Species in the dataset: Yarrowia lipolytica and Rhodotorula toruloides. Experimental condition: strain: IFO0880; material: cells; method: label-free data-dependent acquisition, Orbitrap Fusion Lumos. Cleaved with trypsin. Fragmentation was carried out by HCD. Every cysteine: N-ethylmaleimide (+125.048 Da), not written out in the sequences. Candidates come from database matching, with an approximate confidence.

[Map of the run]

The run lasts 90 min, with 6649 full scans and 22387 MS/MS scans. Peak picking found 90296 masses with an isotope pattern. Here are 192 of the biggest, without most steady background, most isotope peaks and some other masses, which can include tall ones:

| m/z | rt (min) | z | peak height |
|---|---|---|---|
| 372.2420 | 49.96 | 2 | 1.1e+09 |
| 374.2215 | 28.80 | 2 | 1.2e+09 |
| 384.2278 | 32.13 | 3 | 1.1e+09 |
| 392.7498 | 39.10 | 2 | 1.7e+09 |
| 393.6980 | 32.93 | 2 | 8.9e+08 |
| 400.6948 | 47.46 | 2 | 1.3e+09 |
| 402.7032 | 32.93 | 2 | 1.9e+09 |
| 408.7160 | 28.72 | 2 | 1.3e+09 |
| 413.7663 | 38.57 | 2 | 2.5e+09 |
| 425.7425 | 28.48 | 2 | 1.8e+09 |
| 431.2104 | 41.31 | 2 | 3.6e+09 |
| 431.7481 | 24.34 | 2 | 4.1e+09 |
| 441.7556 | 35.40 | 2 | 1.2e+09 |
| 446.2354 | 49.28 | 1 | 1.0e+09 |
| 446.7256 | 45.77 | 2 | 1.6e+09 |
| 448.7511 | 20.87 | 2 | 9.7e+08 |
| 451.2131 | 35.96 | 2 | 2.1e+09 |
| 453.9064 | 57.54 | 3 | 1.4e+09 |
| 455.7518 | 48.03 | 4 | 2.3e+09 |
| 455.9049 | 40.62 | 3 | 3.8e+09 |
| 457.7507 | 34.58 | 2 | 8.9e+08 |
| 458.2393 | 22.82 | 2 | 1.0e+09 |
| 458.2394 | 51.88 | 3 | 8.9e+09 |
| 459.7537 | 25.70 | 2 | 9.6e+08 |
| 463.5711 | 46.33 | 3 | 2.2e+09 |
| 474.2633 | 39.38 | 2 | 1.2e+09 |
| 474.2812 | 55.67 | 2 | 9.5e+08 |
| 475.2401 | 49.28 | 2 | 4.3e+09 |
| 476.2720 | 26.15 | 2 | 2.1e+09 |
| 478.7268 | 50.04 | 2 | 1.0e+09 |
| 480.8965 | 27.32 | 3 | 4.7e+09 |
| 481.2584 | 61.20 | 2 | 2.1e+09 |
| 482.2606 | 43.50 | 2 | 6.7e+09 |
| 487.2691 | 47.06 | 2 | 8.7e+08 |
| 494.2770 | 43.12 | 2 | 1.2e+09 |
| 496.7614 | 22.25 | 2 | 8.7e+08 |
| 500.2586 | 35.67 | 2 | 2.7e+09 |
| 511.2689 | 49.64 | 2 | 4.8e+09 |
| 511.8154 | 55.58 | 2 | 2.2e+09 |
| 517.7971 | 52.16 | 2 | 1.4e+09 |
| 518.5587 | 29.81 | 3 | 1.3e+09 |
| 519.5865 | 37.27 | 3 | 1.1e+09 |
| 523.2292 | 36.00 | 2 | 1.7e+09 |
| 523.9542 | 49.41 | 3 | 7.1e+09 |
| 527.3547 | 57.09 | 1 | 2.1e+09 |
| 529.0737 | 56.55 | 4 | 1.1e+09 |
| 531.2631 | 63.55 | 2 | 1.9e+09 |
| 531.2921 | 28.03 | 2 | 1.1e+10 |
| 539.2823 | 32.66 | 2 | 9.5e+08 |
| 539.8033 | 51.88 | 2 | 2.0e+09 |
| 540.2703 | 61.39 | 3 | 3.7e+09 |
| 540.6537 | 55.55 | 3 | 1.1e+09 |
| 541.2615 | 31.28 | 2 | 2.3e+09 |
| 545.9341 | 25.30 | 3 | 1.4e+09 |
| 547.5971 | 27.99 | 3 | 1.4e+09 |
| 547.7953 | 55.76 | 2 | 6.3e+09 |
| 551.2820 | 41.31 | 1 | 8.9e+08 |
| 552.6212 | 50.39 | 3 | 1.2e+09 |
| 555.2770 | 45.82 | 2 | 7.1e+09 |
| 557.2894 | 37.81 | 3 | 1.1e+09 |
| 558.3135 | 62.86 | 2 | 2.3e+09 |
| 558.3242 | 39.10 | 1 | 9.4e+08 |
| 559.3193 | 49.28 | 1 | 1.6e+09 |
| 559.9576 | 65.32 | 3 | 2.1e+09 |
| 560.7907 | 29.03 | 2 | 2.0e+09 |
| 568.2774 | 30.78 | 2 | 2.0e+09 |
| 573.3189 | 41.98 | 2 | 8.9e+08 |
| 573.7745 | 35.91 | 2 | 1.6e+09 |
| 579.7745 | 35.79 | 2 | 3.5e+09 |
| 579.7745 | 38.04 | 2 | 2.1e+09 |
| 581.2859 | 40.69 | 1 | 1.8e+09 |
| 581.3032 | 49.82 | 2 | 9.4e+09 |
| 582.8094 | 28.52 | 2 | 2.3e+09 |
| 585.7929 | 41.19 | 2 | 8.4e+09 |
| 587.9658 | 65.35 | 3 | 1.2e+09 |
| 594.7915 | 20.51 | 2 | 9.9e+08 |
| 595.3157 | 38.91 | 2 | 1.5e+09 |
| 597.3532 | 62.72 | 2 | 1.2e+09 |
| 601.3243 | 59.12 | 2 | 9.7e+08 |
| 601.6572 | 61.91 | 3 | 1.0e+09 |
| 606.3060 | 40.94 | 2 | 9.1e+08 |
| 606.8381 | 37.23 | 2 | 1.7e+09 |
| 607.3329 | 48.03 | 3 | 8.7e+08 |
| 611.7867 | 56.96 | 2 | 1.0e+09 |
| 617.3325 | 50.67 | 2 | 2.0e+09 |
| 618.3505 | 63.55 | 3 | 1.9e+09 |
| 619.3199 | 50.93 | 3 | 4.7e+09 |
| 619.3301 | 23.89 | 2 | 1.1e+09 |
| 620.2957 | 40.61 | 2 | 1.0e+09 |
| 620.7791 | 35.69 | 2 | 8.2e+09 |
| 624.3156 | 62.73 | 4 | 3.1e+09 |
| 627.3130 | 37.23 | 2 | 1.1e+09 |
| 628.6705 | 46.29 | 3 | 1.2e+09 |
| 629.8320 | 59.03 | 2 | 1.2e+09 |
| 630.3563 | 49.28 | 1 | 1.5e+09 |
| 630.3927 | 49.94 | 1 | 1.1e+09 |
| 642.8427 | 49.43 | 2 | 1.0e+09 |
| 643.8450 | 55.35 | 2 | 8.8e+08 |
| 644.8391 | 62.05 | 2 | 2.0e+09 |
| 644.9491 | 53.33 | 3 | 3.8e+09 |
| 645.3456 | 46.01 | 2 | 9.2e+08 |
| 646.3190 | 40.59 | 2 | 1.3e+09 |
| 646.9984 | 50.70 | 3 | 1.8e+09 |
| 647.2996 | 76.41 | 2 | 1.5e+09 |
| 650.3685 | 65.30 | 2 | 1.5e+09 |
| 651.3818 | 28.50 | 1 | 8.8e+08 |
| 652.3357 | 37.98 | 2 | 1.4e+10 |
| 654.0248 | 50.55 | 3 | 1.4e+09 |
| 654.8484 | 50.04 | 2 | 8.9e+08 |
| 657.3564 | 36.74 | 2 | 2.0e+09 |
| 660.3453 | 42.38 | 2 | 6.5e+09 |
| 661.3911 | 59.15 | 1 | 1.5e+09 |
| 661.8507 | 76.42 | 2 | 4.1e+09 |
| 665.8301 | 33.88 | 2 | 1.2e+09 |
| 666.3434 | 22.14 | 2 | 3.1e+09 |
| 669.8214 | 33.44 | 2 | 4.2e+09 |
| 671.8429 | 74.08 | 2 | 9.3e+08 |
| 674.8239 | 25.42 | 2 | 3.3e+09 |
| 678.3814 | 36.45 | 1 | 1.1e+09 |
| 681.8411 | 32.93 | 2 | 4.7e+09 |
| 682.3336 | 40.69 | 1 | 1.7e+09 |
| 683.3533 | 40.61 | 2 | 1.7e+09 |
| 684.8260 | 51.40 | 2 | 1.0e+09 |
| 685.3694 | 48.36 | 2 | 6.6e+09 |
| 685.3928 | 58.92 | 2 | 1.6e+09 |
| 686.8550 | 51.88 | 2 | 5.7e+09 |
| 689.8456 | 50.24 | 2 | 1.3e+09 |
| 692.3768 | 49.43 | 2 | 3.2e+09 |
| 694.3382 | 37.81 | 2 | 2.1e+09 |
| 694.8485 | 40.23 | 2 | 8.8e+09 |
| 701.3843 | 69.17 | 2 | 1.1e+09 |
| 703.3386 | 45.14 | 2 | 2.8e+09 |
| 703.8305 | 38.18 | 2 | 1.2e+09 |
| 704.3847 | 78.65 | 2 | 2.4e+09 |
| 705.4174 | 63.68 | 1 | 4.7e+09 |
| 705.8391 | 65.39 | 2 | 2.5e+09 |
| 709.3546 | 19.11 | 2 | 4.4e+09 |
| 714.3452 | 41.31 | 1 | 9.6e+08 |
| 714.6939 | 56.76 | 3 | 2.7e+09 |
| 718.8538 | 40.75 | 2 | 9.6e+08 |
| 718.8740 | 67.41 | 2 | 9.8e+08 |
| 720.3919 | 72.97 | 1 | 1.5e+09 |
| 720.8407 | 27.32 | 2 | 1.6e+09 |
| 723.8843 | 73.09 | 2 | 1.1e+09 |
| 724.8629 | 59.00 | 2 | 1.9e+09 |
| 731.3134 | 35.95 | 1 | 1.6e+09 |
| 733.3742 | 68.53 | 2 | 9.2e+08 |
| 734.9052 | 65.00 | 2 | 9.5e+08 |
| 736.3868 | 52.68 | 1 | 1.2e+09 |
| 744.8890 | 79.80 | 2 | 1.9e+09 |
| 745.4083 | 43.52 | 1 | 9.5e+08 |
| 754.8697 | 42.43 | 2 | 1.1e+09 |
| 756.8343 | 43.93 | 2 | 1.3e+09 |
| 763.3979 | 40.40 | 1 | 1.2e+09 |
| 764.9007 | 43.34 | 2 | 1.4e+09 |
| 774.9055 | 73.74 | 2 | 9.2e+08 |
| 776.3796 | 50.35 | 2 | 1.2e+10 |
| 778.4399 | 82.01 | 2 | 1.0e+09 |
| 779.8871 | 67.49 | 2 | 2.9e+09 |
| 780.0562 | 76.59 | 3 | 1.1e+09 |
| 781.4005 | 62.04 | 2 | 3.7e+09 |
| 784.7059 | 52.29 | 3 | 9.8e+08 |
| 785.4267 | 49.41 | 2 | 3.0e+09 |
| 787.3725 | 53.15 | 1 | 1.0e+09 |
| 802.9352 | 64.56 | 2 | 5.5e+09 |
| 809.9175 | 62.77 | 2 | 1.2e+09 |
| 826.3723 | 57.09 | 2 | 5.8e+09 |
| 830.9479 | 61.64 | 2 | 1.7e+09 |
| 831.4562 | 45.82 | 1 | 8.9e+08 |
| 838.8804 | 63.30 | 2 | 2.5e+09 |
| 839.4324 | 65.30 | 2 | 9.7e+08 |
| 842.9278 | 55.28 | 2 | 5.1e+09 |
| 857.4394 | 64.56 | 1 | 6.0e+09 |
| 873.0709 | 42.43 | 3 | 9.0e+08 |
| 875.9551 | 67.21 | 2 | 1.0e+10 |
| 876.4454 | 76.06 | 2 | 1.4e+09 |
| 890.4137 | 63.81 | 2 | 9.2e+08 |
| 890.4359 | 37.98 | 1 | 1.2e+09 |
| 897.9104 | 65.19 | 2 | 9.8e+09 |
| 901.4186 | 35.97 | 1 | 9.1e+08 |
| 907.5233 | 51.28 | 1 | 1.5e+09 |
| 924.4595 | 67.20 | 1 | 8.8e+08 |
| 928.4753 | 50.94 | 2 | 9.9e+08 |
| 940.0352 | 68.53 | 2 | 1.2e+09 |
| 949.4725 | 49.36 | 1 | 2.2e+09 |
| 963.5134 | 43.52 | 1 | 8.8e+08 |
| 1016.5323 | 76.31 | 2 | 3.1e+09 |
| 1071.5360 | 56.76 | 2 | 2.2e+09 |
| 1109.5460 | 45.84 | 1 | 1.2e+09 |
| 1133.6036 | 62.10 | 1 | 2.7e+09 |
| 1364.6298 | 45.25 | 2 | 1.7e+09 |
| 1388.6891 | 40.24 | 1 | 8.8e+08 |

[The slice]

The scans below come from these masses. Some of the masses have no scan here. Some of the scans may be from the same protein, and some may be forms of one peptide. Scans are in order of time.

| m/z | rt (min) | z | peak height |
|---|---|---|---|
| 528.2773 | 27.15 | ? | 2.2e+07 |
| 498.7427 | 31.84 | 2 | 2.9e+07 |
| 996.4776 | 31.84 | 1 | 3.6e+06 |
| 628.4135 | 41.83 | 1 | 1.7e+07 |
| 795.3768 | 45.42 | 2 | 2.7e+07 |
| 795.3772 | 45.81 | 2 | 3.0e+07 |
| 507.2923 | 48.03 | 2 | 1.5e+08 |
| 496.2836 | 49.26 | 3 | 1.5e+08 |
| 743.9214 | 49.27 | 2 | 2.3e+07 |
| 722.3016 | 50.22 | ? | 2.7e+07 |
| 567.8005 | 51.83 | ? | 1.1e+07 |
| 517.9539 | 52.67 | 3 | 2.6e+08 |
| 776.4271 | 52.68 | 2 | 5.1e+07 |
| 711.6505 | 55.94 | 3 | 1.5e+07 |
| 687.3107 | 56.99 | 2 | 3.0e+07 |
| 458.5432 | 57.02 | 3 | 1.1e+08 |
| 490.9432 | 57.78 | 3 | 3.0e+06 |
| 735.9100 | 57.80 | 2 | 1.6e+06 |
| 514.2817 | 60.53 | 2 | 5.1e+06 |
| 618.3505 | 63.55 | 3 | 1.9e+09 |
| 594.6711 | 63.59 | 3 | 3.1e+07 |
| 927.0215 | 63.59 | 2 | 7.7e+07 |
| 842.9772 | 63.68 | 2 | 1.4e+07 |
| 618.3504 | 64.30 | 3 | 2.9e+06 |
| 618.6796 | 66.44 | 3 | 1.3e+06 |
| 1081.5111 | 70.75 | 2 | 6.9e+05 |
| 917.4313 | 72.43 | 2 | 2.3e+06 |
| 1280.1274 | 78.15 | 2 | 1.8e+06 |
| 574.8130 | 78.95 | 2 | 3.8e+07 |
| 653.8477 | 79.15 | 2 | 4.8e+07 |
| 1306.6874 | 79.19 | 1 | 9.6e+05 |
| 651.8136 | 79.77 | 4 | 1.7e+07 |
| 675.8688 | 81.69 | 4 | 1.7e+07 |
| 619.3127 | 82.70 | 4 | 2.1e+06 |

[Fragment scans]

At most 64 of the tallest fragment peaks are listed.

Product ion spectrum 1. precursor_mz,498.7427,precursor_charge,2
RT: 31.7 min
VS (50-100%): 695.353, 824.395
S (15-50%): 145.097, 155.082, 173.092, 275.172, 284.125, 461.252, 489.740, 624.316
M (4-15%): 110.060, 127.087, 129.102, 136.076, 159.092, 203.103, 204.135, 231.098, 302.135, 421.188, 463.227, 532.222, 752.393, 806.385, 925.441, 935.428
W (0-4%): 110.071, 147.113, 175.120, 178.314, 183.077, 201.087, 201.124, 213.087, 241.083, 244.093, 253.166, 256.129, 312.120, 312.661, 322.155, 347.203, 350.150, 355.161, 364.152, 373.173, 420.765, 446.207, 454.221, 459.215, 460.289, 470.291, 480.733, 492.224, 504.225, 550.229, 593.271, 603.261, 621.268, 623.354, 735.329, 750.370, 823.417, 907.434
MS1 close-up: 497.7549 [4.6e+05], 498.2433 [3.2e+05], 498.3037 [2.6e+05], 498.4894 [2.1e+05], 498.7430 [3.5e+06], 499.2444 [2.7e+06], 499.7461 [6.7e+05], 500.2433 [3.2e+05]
Possible sequences:
1) ATEAYWAGK 99%
Assignments: y1-H2O (129.102), imm. Y (136.076), a2 (145.097), y1 (147.113), b2-H2O (155.082), imm. W (159.092), b2 (173.092), EA-H2O internal (183.077), EA internal (201.087), TE-CO internal (203.103), y2 (204.135), TE-H2O internal (213.087), TE internal (231.098), y3 (275.172), b3-H2O (284.125), b3 (302.135), y5^2 (312.661), YW-CO internal (322.155), YW internal (350.150), b4-H2O (355.161), EAY internal (364.152), b4 (373.173), AYW internal (421.188), y8-H2O^2 (454.221), y4 (461.252), y8^2 (463.227), precursor-H2O^2 (489.740), AYWA internal (492.224), EAYW internal (550.229), y5 (624.316), y6 (695.353), y7-H2O (806.385), y7 (824.395), y8-H2O (907.434), y8 (925.441)
Another precursor seems to contribute: NEEYLATR, 2+, precursor 498.24. Ions: y1 (175.120), b2 (244.093), y3 (347.203), y4 (460.289), y5 (623.354), y6 (752.393)

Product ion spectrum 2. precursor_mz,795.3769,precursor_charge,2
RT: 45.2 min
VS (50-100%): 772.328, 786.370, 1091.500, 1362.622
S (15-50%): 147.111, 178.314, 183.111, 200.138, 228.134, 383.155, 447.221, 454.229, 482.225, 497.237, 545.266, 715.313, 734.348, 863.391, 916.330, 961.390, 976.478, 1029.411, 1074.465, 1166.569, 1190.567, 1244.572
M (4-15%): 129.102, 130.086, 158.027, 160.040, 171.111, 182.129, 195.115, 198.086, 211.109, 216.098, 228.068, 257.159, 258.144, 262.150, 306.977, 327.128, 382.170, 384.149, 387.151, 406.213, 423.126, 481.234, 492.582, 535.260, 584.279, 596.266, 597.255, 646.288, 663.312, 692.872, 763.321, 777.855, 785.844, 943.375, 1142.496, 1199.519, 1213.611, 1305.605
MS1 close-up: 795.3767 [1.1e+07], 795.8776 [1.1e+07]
Possible sequences:
1) QVGDVDLEAQEMQK 99%
Assignments: y1-H2O (129.102), y1-NH3 (130.086), y1 (147.111), a2 (200.138), b2-NH3 (211.109), b2 (228.134), a3 (257.159), y2-NH3 (258.144), b4-H2O (382.170), b4-NH3 (383.155), GDVD internal (387.151), y3 (406.213), b5-H2O (481.234), b5-NH3 (482.225), y4 (535.260), b6-H2O (596.266), b6-NH3 (597.255), y5-NH3 (646.288), y5 (663.312), y6 (734.348), precursor-H2O^2 (786.370), y7 (863.391), y8 (976.478), y9-NH3 (1074.465), y9 (1091.500), y10 (1190.567), y11 (1305.605), y12 (1362.622)

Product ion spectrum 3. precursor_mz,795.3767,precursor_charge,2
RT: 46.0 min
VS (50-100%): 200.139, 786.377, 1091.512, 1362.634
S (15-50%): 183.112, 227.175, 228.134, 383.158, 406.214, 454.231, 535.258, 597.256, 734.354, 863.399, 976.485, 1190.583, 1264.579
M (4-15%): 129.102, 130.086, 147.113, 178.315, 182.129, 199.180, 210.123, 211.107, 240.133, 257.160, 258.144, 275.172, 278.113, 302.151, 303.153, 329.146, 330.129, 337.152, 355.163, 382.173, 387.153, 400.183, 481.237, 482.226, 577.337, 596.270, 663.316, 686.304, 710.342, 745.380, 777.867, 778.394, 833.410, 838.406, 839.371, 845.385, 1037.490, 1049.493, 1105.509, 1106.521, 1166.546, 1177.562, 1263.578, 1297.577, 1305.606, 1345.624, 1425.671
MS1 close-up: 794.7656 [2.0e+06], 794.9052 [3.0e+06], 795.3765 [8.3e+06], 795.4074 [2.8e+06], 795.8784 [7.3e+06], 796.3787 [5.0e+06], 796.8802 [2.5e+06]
Same precursor as scan 2. Shared peaks include scan 2's y5, y6, y7, y8, y9, y10, y11 and y12.
Possible sequences:
1) QVGDVDLEAQEMQK 99%
Assignments: y1-H2O (129.102), y1-NH3 (130.086), y1 (147.113), a2 (200.139), b2-H2O (210.123), b2-NH3 (211.107), b2 (228.134), a3 (257.160), y2-NH3 (258.144), y2 (275.172), EAQ internal (329.146), DVD internal (330.129), b4-H2O (382.173), b4-NH3 (383.158), GDVD internal (387.153), b4 (400.183), y3 (406.214), b5-H2O (481.237), b5-NH3 (482.226), y4 (535.258), b6-H2O (596.270), b6-NH3 (597.256), y5 (663.316), b7-NH3 (710.342), y6 (734.354), precursor-H2O^2 (786.377), b8-H2O (838.406), b8-NH3 (839.371), y7-H2O (845.385), y7 (863.399), y8 (976.485), b10-H2O (1037.490), y9 (1091.512), b11-H2O (1166.546), y10 (1190.583), b12-H2O (1297.577), y11 (1305.606), y12 (1362.634)

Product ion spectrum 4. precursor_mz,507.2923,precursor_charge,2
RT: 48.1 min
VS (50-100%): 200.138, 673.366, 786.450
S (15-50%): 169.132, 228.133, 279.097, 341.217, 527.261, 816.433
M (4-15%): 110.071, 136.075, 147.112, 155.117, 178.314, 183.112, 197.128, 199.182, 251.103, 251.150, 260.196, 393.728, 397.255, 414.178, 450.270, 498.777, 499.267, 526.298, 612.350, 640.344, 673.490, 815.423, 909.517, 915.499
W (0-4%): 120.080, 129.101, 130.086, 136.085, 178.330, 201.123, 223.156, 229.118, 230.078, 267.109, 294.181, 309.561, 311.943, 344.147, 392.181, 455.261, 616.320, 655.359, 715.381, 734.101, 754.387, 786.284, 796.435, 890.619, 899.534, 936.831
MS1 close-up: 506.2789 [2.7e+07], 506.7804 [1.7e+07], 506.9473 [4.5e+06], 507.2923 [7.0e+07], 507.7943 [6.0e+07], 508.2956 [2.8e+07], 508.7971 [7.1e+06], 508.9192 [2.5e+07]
Possible sequences:
1) NLIFEHIK 99%
Assignments: imm. H (110.071), imm. F (120.080), y1-H2O (129.101), y1-NH3 (130.086), y1 (147.112), a2 (200.138), HI-CO internal (223.156), b2 (228.133), HI internal (251.150), y2 (260.196), EH internal (267.109), b3 (341.217), y6^2 (393.728), y3 (397.255), FEH internal (414.178), y7^2 (450.270), precursor-NH3^2 (498.777), y4 (526.298), IFEH internal (527.261), y5-H2O (655.359), y5 (673.366), b6 (754.387), y6 (786.450), y7 (899.534)

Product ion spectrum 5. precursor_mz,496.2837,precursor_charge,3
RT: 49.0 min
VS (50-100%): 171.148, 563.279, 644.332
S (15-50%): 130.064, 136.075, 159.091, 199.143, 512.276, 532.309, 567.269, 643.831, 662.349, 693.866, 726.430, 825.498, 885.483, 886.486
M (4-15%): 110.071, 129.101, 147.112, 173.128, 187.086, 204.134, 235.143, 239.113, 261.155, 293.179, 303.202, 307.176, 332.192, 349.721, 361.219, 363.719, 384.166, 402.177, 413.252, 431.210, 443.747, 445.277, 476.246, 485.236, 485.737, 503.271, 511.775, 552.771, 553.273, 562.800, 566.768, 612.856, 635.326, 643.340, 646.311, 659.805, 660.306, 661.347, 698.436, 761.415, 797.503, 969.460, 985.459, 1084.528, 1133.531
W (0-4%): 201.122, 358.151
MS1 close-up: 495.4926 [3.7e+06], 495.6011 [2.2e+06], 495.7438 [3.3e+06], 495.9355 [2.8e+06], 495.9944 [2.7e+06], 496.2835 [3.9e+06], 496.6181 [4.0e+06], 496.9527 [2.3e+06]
Possible sequences:
1) YVRPPIVVSDVSR 99%
Assignments: imm. Y (136.075), a2 (235.143), b5^2 (307.176), y3 (361.219), b6^2 (363.719), b7^2 (413.252), y4 (476.246), y5 (563.279), y11^2 (612.856), y6-H2O (644.332), y6 (662.349), a6 (698.436), b6 (726.430), y7 (761.415), a7 (797.503), b7 (825.498)

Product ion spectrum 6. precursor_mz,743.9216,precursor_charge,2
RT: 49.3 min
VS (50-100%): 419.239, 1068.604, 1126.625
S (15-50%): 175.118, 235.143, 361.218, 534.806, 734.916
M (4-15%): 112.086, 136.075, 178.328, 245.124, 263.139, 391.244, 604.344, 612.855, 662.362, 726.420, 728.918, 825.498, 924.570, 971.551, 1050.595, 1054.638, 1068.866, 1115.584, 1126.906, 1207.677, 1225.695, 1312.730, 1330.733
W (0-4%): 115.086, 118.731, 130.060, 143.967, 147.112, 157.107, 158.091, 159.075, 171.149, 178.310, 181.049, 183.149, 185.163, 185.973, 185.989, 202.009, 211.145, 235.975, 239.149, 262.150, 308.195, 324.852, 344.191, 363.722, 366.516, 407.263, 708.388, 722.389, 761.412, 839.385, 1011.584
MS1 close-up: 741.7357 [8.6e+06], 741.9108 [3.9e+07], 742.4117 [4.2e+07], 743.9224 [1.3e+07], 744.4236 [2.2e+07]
The same neutral mass as scan 5, in a different charge state and at about the same time. The peaks in common include scan 5's b6, b6^2, b7, y3, y7 and y11^2.
Possible sequences:
1) YVRPPIVVSDVSR 99%
Assignments: imm. R-NH3 (112.086), imm. Y (136.075), y1-H2O (157.107), y1-NH3 (158.091), y1 (175.118), PI-CO internal (183.149), PI internal (211.145), a2 (235.143), b2-H2O (245.124), y2 (262.150), b2 (263.139), PPI internal (308.195), y3-NH3 (344.191), y3 (361.218), b6^2 (363.722), a3 (391.244), PPIV internal (407.263), b3 (419.239), y10^2 (534.806), b11-H2O^2 (604.344), y11^2 (612.855), b6 (726.420), precursor-H2O^2 (734.916), y7 (761.412), b7 (825.498), b8 (924.570), y9 (971.551), y10-H2O (1050.595), y10 (1068.604), b10 (1126.625), b11-H2O (1207.677), b11 (1225.695), b12 (1312.730)

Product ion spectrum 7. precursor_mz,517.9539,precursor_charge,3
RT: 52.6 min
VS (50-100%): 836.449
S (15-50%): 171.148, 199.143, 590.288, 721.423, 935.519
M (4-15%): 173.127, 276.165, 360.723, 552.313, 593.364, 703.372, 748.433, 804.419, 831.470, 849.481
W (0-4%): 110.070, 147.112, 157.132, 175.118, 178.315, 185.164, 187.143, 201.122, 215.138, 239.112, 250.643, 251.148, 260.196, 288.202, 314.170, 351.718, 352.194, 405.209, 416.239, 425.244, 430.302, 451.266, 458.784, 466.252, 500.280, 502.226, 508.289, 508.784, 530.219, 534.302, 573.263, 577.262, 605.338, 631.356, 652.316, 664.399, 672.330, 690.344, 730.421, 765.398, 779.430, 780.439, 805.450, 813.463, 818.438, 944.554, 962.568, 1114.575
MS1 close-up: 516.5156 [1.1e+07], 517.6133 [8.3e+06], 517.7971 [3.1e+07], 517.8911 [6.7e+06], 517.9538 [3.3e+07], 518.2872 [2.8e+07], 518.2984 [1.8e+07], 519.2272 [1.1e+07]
Possible sequences:
1) SLLHTPVTLANETR 99%
Assignments: imm. H (110.070), a2 (173.127), y1 (175.118), b2 (201.122), y2 (276.165), y6^2 (352.194), y3 (405.209), b8-H2O^2 (416.239), b8^2 (425.244), b4 (451.266), y4-NH3 (502.226), b5-H2O (534.302), b5 (552.313), y5-NH3 (573.263), y5 (590.288), b6-H2O (631.356), y6 (703.372), b7-H2O (730.421), b7 (748.433), y7 (804.419), b8-H2O (831.470), b8 (849.481), b9-H2O (944.554), b9 (962.568)

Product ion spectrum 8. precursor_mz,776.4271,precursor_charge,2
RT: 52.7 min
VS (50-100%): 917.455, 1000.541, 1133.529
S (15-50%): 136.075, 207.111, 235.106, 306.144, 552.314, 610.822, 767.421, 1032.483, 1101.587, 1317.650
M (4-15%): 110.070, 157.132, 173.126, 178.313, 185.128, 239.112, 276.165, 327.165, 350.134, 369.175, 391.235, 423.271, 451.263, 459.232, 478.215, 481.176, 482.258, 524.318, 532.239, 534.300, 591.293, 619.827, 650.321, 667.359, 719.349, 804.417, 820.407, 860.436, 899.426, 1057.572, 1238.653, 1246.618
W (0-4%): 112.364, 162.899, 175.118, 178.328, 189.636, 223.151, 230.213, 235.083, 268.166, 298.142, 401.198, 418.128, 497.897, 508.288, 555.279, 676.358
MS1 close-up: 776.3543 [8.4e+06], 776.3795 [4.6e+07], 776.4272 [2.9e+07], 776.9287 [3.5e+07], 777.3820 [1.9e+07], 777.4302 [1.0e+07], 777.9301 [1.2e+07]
The same neutral mass as scan 7, at another charge and at about the same time. Shared peaks include that scan's b4, b5, y1, y2 and y7.
Possible sequences:
1) SLLHTPVTLANETR 99%
Assignments: imm. H (110.070), a2 (173.126), y1 (175.118), y2 (276.165), a4 (423.271), b4 (451.263), a5 (524.318), b5-H2O (534.300), b5 (552.314), y11-H2O^2 (610.822), y11^2 (619.827), y12-H2O^2 (667.359), y12^2 (676.358), precursor-H2O^2 (767.421), y7 (804.417), y9 (1000.541), y10 (1101.587), y11 (1238.653)

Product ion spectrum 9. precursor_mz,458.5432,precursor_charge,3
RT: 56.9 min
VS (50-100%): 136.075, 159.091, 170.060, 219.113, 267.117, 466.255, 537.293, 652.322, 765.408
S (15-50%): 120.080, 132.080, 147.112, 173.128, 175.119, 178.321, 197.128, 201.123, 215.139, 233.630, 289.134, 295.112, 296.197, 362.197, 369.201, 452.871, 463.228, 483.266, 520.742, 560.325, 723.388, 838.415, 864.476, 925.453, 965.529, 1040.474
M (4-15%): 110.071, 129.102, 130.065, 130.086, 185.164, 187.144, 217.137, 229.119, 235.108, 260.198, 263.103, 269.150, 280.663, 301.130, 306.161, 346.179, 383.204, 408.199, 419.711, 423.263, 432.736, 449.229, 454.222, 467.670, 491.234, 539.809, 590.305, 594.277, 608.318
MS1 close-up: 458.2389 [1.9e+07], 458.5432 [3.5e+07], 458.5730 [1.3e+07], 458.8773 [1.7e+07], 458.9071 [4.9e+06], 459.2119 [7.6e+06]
Possible sequences:
1) WFDSN[Deamidated]YHYIK 99%
Assignments: imm. H (110.071), imm. F (120.080), y1-H2O (129.102), y1-NH3 (130.086), imm. Y (136.075), y1 (147.112), imm. W (159.091), y2 (260.198), y4^2 (280.663), a2 (306.161), y5^2 (362.197), y6^2 (419.711), y3 (423.263), precursor-NH3^3 (452.871), y7-H2O^2 (454.222), y7^2 (463.228), b7-NH3^2 (467.670), y8^2 (520.742), y4 (560.325), y9^2 (594.277), y5 (723.388), y6 (838.415), y7 (925.453), y8 (1040.474)

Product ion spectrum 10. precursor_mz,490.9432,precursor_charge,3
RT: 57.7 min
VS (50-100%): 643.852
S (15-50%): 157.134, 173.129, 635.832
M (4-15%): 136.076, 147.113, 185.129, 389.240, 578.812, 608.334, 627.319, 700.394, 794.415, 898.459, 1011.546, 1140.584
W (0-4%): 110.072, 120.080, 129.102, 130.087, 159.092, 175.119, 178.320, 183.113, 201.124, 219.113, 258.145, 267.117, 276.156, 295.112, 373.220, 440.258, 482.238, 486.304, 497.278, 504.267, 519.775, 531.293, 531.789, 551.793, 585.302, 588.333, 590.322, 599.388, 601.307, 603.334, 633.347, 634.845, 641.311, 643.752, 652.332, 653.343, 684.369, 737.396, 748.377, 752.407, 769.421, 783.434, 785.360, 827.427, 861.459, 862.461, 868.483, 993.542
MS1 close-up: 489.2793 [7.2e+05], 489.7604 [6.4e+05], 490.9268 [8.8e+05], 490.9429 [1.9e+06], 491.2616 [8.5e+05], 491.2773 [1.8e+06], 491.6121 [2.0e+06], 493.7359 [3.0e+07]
Possible sequences:
1) ALALRDEVVDLEK 99%
Assignments: y1-H2O (129.102), y1-NH3 (130.087), y1 (147.113), a2 (157.134), b2 (185.129), y2-H2O (258.145), y2 (276.156), y3 (389.240), y4 (504.267), y9^2 (551.793), y5 (603.334), y10^2 (608.334), y11-H2O^2 (634.845), y11^2 (643.852), y12^2 (700.394), b7 (769.421), b8 (868.483)

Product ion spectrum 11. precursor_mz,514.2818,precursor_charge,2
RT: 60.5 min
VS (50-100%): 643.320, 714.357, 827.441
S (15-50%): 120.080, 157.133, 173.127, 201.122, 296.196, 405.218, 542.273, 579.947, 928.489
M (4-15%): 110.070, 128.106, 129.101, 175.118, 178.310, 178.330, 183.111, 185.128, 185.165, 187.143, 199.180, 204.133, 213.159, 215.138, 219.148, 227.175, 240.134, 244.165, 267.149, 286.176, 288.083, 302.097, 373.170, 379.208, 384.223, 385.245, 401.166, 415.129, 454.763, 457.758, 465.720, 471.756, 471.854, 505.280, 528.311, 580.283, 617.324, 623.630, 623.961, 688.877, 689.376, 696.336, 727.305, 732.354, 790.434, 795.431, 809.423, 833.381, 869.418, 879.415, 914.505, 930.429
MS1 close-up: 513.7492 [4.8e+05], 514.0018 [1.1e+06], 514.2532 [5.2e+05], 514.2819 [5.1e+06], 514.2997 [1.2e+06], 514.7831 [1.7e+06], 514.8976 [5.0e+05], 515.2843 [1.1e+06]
Possible sequences:
1) VTLATYFGR 99%
Assignments: imm. F (120.080), LA-CO internal (157.133), a2 (173.127), y1 (175.118), b2-H2O (183.111), LA internal (185.128), TL-CO internal (187.143), b2 (201.122), TL internal (215.138), TLA internal (286.176), b3-H2O (296.196), y3 (379.208), b4 (385.245), y7-H2O^2 (405.218), precursor-H2O^2 (505.280), y4 (542.273), y5 (643.320), y6 (714.357), y7-H2O (809.423), y7 (827.441), y8 (928.489)

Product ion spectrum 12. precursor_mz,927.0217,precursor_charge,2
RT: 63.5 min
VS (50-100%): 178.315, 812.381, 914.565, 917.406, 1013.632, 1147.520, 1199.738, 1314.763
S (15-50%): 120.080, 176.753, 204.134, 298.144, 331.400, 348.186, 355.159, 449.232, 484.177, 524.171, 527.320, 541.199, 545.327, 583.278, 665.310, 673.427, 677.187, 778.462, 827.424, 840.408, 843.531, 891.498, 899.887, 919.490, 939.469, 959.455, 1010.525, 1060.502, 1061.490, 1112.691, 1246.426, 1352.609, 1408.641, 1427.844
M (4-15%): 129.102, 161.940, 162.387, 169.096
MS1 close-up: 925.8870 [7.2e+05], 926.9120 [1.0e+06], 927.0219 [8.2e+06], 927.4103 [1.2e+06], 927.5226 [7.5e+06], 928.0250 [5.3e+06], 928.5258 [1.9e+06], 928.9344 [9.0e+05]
Possible sequences:
1) APEQLDSVVAAVKPTSLK 99%
Assignments: y1-H2O (129.102), b2 (169.096), b3 (298.144), PEQ internal (355.159), y5-H2O (527.320), y5 (545.327), y6 (673.427), y15^2 (778.462), b8 (840.408), y8 (843.531), y17^2 (891.498), y9 (914.565), b9 (939.469), b10 (1010.525), y10 (1013.632), y11 (1112.691), y12 (1199.738), y13 (1314.763), y14 (1427.844)

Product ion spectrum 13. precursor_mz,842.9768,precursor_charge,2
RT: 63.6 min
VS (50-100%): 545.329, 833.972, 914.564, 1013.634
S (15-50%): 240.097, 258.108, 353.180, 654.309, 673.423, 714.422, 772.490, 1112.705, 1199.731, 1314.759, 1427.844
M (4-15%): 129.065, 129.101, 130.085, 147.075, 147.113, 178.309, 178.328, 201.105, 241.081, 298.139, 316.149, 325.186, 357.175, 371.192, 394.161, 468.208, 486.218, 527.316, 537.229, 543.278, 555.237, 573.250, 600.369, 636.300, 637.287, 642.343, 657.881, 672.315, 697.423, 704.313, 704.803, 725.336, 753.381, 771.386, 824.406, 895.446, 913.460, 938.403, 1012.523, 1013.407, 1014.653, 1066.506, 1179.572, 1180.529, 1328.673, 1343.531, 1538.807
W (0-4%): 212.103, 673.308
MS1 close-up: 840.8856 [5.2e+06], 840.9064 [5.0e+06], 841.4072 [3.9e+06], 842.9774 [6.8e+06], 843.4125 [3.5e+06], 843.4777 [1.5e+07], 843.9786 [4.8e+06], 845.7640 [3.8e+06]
Compared with scan 12, this peptide measures about 168.09 Da lighter. Shared peaks include scan 12's y5, y6, y9, y10, y11, y12, y13 and y14. Shifted by that mass: scan 12's b8 to 672.315 (b6 here), b9 to 771.386 (b7 here).
Possible sequences:
1) EQLDSVVAAVKPTSLK 99%
Assignments: y1-H2O (129.101), y1-NH3 (130.085), y1 (147.113), b2-H2O (240.097), b2-NH3 (241.081), b2 (258.108), LDS-H2O internal (298.139), LDS internal (316.149), b3-H2O (353.180), QLD internal (357.175), b3 (371.192), b4-H2O (468.208), b4 (486.218), y5-H2O (527.316), y5 (545.329), b5-H2O (555.237), b5 (573.250), y12^2 (600.369), b6-H2O (654.309), y13^2 (657.881), b6 (672.315), y6 (673.423), y14^2 (714.422), b7-H2O (753.381), b7 (771.386), y7 (772.490), b8-H2O (824.406), precursor-H2O^2 (833.972), b9-H2O (895.446), b9 (913.460), y9 (914.564), b10 (1012.523), y10 (1013.634), y11 (1112.705), y12 (1199.731), y13 (1314.759), y14 (1427.844)

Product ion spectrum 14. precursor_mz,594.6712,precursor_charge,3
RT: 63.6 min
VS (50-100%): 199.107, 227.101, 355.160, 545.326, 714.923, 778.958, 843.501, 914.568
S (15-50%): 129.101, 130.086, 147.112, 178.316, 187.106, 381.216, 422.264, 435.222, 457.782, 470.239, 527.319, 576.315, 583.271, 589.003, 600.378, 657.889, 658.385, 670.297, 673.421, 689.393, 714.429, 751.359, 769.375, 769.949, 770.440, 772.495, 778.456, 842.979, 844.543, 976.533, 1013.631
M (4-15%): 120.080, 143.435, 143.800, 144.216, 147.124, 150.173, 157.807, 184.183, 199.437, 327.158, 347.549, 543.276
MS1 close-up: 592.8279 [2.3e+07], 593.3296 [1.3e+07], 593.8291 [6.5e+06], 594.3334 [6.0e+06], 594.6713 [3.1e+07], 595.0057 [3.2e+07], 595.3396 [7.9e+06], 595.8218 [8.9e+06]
Compared with scan 12, the neutral mass is about 71.04 Da lighter. The two peak together, so the shorter may have broken off the longer in the ion source. Recurring here: scan 12's y5, y6, y9, y10 and y15^2. Moved by the same mass: that scan's b3 to 227.101 (b2 here), b8 to 769.375 (b7 here), y8 to 772.495 (y7 here).
Possible sequences:
1) PEQLDSVVAAVKPTSLK 99%
Assignments: y1-H2O (129.101), y1-NH3 (130.086), y1 (147.112), SV internal (187.106), a2 (199.107), b2 (227.101), b3 (355.160), y8^2 (422.264), y9^2 (457.782), y5-H2O (527.319), y5 (545.326), b5 (583.271), precursor-NH3^3 (589.003), y12^2 (600.378), y13^2 (657.889), y13^2 iso1 (658.385), b6 (670.297), y6 (673.421), y14^2 (714.429), b7-H2O (751.359), b7 (769.375), y15-NH3^2 (769.949), y7 (772.495), y15^2 (778.456), y16^2 (842.979), y9 (914.568), y10 (1013.631)

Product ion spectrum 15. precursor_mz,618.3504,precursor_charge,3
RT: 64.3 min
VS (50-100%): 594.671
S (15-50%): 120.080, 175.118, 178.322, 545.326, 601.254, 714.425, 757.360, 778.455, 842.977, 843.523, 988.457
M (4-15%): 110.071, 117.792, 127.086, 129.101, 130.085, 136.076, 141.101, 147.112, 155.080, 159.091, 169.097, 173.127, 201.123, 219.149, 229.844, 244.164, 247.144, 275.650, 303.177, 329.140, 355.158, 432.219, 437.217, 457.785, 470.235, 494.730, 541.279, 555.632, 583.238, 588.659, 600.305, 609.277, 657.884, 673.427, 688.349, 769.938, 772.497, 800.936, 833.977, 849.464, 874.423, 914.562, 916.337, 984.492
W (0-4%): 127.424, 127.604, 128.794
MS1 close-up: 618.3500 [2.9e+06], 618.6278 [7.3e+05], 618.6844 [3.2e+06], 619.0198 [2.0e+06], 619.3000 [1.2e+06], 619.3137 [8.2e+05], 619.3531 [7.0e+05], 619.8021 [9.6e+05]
Same neutral mass as scan 12, in a different charge state. The peaks in common include scan 12's b2, y5, y6, y8, y9 and y15^2.
Possible sequences:
1) APEQLDSVVAAVKPTSLK 99%
Assignments: y1-H2O (129.101), y1-NH3 (130.085), a2 (141.101), y1 (147.112), b2 (169.097), PEQ internal (355.158), y9^2 (457.785), y5 (545.326), y17^3 (594.671), y13^2 (657.884), y6 (673.427), y14^2 (714.425), y15-NH3^2 (769.938), y7 (772.497), y15^2 (778.455), y16-H2O^2 (833.977), y16^2 (842.977), y8 (843.523), y9 (914.562)

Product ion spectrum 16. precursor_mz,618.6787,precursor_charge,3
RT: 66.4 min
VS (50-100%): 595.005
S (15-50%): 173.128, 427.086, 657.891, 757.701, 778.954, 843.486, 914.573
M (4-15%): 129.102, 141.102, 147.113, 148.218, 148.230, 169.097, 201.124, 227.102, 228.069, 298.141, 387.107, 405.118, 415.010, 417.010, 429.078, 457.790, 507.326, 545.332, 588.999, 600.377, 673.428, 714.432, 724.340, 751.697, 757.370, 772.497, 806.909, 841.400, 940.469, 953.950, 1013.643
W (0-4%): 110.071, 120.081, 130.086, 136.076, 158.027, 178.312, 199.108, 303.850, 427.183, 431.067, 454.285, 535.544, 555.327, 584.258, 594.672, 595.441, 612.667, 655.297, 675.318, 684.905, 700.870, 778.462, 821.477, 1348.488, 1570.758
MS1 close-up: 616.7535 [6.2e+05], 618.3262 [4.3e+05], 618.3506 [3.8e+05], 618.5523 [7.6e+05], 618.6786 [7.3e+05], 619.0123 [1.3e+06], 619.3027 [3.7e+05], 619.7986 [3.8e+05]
Against scan 15, this peptide measures about 0.98 Da heavier. Shared peaks include scan 15's y1, y5, y6, y7, y9, y9^2, y13^2 and y14^2. Moved by the same mass, divided by the ion's charge: that scan's y15^2 to 778.954, y17^3 to 595.005.
Possible sequences:
1) APEQ[Deamidated]LDSVVAAVKPTSLK 99%
Assignments: y1-H2O (129.102), y1-NH3 (130.086), a2 (141.102), y1 (147.113), b2 (169.097), b3 (298.141), b4 (427.183), y9^2 (457.790), y10^2 (507.326), y5 (545.332), PEQ[Deamidated]LD internal (584.258), y17^3 (595.005), y12^2 (600.377), b6 (655.297), y13^2 (657.891), y6 (673.428), y14^2 (714.432), y7 (772.497), y15^2 (778.954), b8 (841.400), y9 (914.573), b9 (940.469), y10 (1013.643)

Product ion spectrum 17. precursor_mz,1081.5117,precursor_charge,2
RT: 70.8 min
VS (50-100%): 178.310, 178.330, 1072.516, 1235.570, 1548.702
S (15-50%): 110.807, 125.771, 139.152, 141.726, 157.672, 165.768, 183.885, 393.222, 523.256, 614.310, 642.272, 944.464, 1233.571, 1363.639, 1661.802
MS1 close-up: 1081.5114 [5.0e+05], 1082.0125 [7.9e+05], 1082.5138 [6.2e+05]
Possible sequences:
1) DVTANLGQQYQSTYEAFAR 90%
Assignments: y3 (393.222), b6 (614.310), y8 (944.464), y9 (1072.516), y10 (1235.570), y11 (1363.639), y13 (1548.702), y14 (1661.802)

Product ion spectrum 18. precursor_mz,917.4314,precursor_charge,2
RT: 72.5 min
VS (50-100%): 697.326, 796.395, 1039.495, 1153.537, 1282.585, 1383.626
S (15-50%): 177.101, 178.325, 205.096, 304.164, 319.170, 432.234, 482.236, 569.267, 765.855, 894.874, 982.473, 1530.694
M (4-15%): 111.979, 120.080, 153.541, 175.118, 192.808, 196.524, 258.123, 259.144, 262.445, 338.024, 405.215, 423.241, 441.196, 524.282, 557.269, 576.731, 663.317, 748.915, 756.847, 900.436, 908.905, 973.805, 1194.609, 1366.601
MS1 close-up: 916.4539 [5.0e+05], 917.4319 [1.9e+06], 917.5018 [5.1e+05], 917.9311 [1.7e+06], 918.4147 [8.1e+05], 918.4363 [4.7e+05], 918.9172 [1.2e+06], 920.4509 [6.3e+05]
Possible sequences:
1) GFVFTENGWVQSYGSR 99%
Assignments: imm. F (120.080), y1 (175.118), a2 (177.101), b2 (205.096), b3 (304.164), y3 (319.170), y4 (482.236), y5 (569.267), b6-H2O (663.317), y6 (697.326), y13-H2O^2 (756.847), y13^2 (765.855), y7 (796.395), y8 (982.473), y9 (1039.495), y10 (1153.537), y11 (1282.585), y12-NH3 (1366.601), y12 (1383.626), y13 (1530.694)

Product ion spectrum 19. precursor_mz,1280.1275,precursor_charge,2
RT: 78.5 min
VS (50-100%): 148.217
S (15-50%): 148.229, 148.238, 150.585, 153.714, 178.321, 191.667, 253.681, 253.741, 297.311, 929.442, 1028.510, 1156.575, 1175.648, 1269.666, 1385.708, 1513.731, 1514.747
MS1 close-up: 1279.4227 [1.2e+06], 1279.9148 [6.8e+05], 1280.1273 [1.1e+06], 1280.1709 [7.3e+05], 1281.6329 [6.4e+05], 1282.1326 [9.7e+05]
Possible sequences:
1) KLEEAGATEVQIDEPSLVMDVTAN 60%
2) anything else 40%
Assignments: b9 (929.442), b10 (1028.510), b11 (1156.575), b12 (1269.666), b14 (1513.731), b14 iso1 (1514.747)

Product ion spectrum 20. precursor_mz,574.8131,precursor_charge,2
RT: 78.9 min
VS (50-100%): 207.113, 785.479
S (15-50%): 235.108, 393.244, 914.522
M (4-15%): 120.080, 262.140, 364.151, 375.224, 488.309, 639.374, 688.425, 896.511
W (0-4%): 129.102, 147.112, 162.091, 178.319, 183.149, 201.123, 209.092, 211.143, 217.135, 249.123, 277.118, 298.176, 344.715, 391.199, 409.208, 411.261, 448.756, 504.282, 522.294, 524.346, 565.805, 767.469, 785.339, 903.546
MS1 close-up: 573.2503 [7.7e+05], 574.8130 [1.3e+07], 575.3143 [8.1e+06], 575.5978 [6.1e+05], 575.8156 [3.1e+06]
Possible sequences:
1) SFEPLSLLDK 99%
Assignments: imm. F (120.080), y1-H2O (129.102), y1 (147.112), PL-CO internal (183.149), LS internal (201.123), a2 (207.113), PL internal (211.143), b2 (235.108), FE-CO internal (249.123), y2 (262.140), FE internal (277.118), PLS internal (298.176), y6^2 (344.715), b3 (364.151), y3 (375.224), y7^2 (393.244), PLSL internal (411.261), y8-H2O^2 (448.756), y4 (488.309), y9-H2O^2 (522.294), PLSLL internal (524.346), precursor-H2O^2 (565.805), PLSLLD internal (639.374), y6 (688.425), y7-H2O (767.469), y7 (785.479), y8-H2O (896.511), y8 (914.522)

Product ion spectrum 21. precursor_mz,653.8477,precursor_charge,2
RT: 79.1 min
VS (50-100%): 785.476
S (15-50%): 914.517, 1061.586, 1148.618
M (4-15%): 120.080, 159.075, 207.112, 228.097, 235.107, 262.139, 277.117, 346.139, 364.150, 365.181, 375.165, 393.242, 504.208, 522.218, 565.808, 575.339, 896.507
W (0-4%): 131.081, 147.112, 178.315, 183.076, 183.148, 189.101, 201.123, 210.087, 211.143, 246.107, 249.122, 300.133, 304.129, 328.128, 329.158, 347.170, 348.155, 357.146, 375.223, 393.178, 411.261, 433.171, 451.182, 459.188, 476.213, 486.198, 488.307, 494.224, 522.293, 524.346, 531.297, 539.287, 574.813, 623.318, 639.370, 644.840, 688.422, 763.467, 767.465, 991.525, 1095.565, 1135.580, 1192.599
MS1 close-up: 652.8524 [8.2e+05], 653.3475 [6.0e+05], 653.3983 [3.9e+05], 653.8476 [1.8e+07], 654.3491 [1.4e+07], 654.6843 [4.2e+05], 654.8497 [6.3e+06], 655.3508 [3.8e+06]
Relative to scan 20, the neutral mass is about 158.07 Da heavier. Recurring here: that scan's y1, y2, y3, y4, y6, y7, y7^2 and y8. Moved by the same mass: that scan's b2 to 393.178 (b4 here), b3 to 522.218 (b5 here).
Possible sequences:
1) ASSFEPLSLLDK 99%
Assignments: imm. F (120.080), a2 (131.081), y1 (147.112), b2 (159.075), PL-CO internal (183.148), LS internal (201.123), SF-CO internal (207.112), PL internal (211.143), b3-H2O (228.097), SF internal (235.107), b3 (246.107), FE-CO internal (249.122), y2 (262.139), FE internal (277.117), SFE-H2O internal (346.139), SFE internal (364.150), a4 (365.181), b4-H2O (375.165), y3 (375.223), b4 (393.178), y7^2 (393.242), PLSL internal (411.261), SSFE internal (451.182), y4 (488.307), a5 (494.224), b5-H2O (504.208), b5 (522.218), y9-H2O^2 (522.293), PLSLL internal (524.346), y9^2 (531.297), y10-H2O^2 (565.808), y10^2 (574.813), y5 (575.339), PLSLLD internal (639.370), precursor-H2O^2 (644.840), y6 (688.422), y7-H2O (767.465), y7 (785.476), y8-H2O (896.507), y8 (914.517), y9 (1061.586), y10 (1148.618)

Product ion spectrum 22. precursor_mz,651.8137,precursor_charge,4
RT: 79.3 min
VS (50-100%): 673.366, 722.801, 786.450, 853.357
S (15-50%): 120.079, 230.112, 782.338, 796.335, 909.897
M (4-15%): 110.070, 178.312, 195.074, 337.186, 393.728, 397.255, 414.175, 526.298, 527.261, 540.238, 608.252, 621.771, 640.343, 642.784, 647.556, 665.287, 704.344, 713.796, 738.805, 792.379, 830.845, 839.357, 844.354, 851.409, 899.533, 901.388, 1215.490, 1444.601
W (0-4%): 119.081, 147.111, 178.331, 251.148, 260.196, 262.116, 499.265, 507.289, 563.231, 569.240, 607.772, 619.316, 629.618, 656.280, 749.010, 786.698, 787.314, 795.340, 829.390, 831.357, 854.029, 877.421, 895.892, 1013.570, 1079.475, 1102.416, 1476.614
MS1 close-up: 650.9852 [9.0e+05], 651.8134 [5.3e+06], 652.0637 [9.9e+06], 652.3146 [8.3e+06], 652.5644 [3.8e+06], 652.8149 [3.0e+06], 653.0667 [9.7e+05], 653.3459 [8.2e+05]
Against scan 4, this peptide measures about 1590.66 Da heavier. Recurring here: that scan's y1, y2, y3, y4, y5, y6, y6^2 and y7.
Possible sequences:
1) TQIHSHFCYSDFNLIFEHIK 99%
Assignments: imm. H (110.070), imm. F (120.079), y1 (147.111), b2 (230.112), IH internal (251.148), y2 (260.196), FN internal (262.116), y5^2 (337.186), y6^2 (393.728), y3 (397.255), FEH internal (414.175), y8^2 (507.289), y4 (526.298), IFEH internal (527.261), b8^2 (540.238), b13^3 (569.240), b9^2 (621.771), precursor-NH3^4 (647.556), b10-H2O^2 (656.280), b10^2 (665.287), y5 (673.366), b6 (704.344), b11-H2O^2 (713.796), b11^2 (722.801), y6 (786.450), y18^3 (792.379), b12^2 (796.335), b13-H2O^2 (844.354), b7 (851.409), b13^2 (853.357), y13^2 (877.421), y7 (899.533), b14-NH3^2 (901.388), b14^2 (909.897), y8 (1013.570), b8 (1079.475), b11 (1444.601)

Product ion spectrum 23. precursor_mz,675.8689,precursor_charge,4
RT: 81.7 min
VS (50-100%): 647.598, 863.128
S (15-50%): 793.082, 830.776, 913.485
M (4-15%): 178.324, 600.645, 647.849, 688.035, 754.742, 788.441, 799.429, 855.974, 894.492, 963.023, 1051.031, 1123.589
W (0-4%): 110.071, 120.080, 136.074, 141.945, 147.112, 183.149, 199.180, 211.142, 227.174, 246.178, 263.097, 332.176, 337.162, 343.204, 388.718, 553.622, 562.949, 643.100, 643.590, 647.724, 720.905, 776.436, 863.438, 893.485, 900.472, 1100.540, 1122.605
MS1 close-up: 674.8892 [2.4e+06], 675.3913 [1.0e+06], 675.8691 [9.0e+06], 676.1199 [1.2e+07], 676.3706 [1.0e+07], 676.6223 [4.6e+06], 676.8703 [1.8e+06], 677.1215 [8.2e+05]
Possible sequences:
1) LPIDSLHVDLDRAPEQLDSVVAAVK 99%
Assignments: imm. H (110.071), y1 (147.112), a2 (183.149), b2 (211.142), y2 (246.178), b7^2 (388.718), b16^3 (600.645), y24^4 (647.598), y24^4 iso1 (647.849), y19^3 (688.035), y21^3 (754.742), b7 (776.436), y8 (788.441), y22^3 (793.082), y15^2 (799.429), y23^3 (830.776), y16^2 (855.974), y24^3 (863.128), b16^2 (900.472), y17^2 (913.485), y18^2 (963.023), y21-H2O^2 (1122.605)

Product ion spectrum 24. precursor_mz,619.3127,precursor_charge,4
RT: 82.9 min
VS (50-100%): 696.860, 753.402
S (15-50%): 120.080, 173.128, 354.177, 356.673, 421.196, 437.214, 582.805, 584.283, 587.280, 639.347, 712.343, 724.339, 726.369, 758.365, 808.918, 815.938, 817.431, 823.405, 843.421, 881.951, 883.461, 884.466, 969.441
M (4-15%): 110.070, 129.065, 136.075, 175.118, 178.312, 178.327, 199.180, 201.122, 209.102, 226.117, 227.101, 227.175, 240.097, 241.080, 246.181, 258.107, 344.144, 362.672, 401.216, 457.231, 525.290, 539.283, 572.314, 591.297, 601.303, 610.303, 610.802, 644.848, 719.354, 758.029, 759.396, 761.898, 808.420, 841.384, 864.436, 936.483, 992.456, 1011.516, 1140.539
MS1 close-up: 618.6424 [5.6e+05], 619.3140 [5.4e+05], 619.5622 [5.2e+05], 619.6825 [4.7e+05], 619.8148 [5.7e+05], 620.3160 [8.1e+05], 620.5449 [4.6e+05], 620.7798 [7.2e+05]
Possible sequences:
1) HAVEFQEQIDLDLLVHGEPER 99%
Assignments: imm. H (110.070), imm. F (120.080), y1 (175.118), LL-CO internal (199.180), b2 (209.102), EP internal (227.101), LL internal (227.175), QE-H2O internal (240.097), QE internal (258.107), DLD internal (344.144), b6^2 (356.673), y6^2 (362.672), y3 (401.216), b7^2 (421.196), b4 (437.214), IDLD internal (457.231), y9^2 (525.290), y10^2 (582.805), b5 (584.283), y5 (587.280), y11^2 (639.347), y12^2 (696.860), b6 (712.343), y6 (724.339), y13^2 (753.402), y14-H2O^2 (808.420), y14-NH3^2 (808.918), y14^2 (817.431), y7 (823.405), b7 (841.384), y15^2 (881.951), y8 (936.483), b8 (969.441)

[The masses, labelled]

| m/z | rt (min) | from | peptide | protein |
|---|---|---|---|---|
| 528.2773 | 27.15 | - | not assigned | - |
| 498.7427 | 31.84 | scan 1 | ATEAYWAGK | 5-methyltetrahydropteroyltriglutamate--homocysteine S-methyltransferase (A0A2T0A131) |
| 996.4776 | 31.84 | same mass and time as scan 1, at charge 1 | ATEAYWAGK | 5-methyltetrahydropteroyltriglutamate--homocysteine S-methyltransferase (A0A2T0A131) |
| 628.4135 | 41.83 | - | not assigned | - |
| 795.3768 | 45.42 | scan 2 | QVGDVDLEAQEMQK | 5-methyltetrahydropteroyltriglutamate--homocysteine S-methyltransferase (A0A2T0A131) |
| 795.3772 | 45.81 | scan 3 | QVGDVDLEAQEMQK | 5-methyltetrahydropteroyltriglutamate--homocysteine S-methyltransferase (A0A2T0A131) |
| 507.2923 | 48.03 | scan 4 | NLIFEHIK | 5-methyltetrahydropteroyltriglutamate--homocysteine S-methyltransferase (A0A2T0A131) |
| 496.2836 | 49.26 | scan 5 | YVRPPIVVSDVSR | 5-methyltetrahydropteroyltriglutamate--homocysteine S-methyltransferase (A0A2T0A131) |
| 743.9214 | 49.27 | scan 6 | YVRPPIVVSDVSR | 5-methyltetrahydropteroyltriglutamate--homocysteine S-methyltransferase (A0A2T0A131) |
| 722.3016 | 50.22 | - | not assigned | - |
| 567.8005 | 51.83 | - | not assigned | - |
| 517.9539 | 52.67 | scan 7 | SLLHTPVTLANETR | 5-methyltetrahydropteroyltriglutamate--homocysteine S-methyltransferase (A0A2T0A131) |
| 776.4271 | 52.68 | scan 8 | SLLHTPVTLANETR | 5-methyltetrahydropteroyltriglutamate--homocysteine S-methyltransferase (A0A2T0A131) |
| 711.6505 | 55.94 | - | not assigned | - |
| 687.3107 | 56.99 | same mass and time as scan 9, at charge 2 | WFDSN[Deamidated]YHYIK | 5-methyltetrahydropteroyltriglutamate--homocysteine S-methyltransferase (A0A2T0A131) |
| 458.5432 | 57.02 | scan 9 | WFDSN[Deamidated]YHYIK | 5-methyltetrahydropteroyltriglutamate--homocysteine S-methyltransferase (A0A2T0A131) |
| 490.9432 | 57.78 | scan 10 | ALALRDEVVDLEK | 5-methyltetrahydropteroyltriglutamate--homocysteine S-methyltransferase (A0A2T0A131) |
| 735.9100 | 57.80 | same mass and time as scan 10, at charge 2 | ALALRDEVVDLEK | 5-methyltetrahydropteroyltriglutamate--homocysteine S-methyltransferase (A0A2T0A131) |
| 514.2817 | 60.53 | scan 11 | VTLATYFGR | 5-methyltetrahydropteroyltriglutamate--homocysteine S-methyltransferase (A0A2T0A131) |
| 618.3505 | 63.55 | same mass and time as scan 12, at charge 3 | APEQLDSVVAAVKPTSLK | 5-methyltetrahydropteroyltriglutamate--homocysteine S-methyltransferase (A0A2T0A131) |
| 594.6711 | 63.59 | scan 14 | PEQLDSVVAAVKPTSLK | 5-methyltetrahydropteroyltriglutamate--homocysteine S-methyltransferase (A0A2T0A131) |
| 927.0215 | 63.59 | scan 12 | APEQLDSVVAAVKPTSLK | 5-methyltetrahydropteroyltriglutamate--homocysteine S-methyltransferase (A0A2T0A131) |
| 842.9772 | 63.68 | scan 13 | EQLDSVVAAVKPTSLK | 5-methyltetrahydropteroyltriglutamate--homocysteine S-methyltransferase (A0A2T0A131) |
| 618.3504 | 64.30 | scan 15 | APEQLDSVVAAVKPTSLK | 5-methyltetrahydropteroyltriglutamate--homocysteine S-methyltransferase (A0A2T0A131) |
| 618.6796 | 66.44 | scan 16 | APEQ[Deamidated]LDSVVAAVKPTSLK | 5-methyltetrahydropteroyltriglutamate--homocysteine S-methyltransferase (A0A2T0A131) |
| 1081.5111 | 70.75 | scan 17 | DVTANLGQQYQSTYEAFAR | 5-methyltetrahydropteroyltriglutamate--homocysteine S-methyltransferase (A0A2T0A131) |
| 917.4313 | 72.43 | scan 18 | GFVFTENGWVQSYGSR | 5-methyltetrahydropteroyltriglutamate--homocysteine S-methyltransferase (A0A2T0A131) |
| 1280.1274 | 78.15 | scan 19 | KLEEAGATEVQIDEPSLVMDVTAN (uncertain) | 5-methyltetrahydropteroyltriglutamate--homocysteine S-methyltransferase (A0A2T0A131), if the peptide is right |
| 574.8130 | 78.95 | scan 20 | SFEPLSLLDK | 5-methyltetrahydropteroyltriglutamate--homocysteine S-methyltransferase (A0A2T0A131) |
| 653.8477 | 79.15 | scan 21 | ASSFEPLSLLDK | 5-methyltetrahydropteroyltriglutamate--homocysteine S-methyltransferase (A0A2T0A131) |
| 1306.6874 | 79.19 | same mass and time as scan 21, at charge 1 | ASSFEPLSLLDK | 5-methyltetrahydropteroyltriglutamate--homocysteine S-methyltransferase (A0A2T0A131) |
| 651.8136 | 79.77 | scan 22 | TQIHSHFCYSDFNLIFEHIK | 5-methyltetrahydropteroyltriglutamate--homocysteine S-methyltransferase (A0A2T0A131) |
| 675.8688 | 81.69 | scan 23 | LPIDSLHVDLDRAPEQLDSVVAAVK | 5-methyltetrahydropteroyltriglutamate--homocysteine S-methyltransferase (A0A2T0A131) |
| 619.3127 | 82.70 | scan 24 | HAVEFQEQIDLDLLVHGEPER | 5-methyltetrahydropteroyltriglutamate--homocysteine S-methyltransferase (A0A2T0A131) |

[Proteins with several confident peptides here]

- Scans 1, 2, 3, 4, 5, 6, 7, 8, 9, 10, 11, 12, 13, 14, 15, 16, 17, 18, 20, 21, 22, 23 and 24: 18 peptides of 5-methyltetrahydropteroyltriglutamate--homocysteine S-methyltransferase (AAT19DRAFT_9825, A0A2T0A131). These scans cover residues 21-29, 102-125, 178-189, 219-237, 244-252, 263-292, 334-347, 478-498, 511-539, 589-601 and 647-666 of its 767 residues. Scan 19 may belong here too.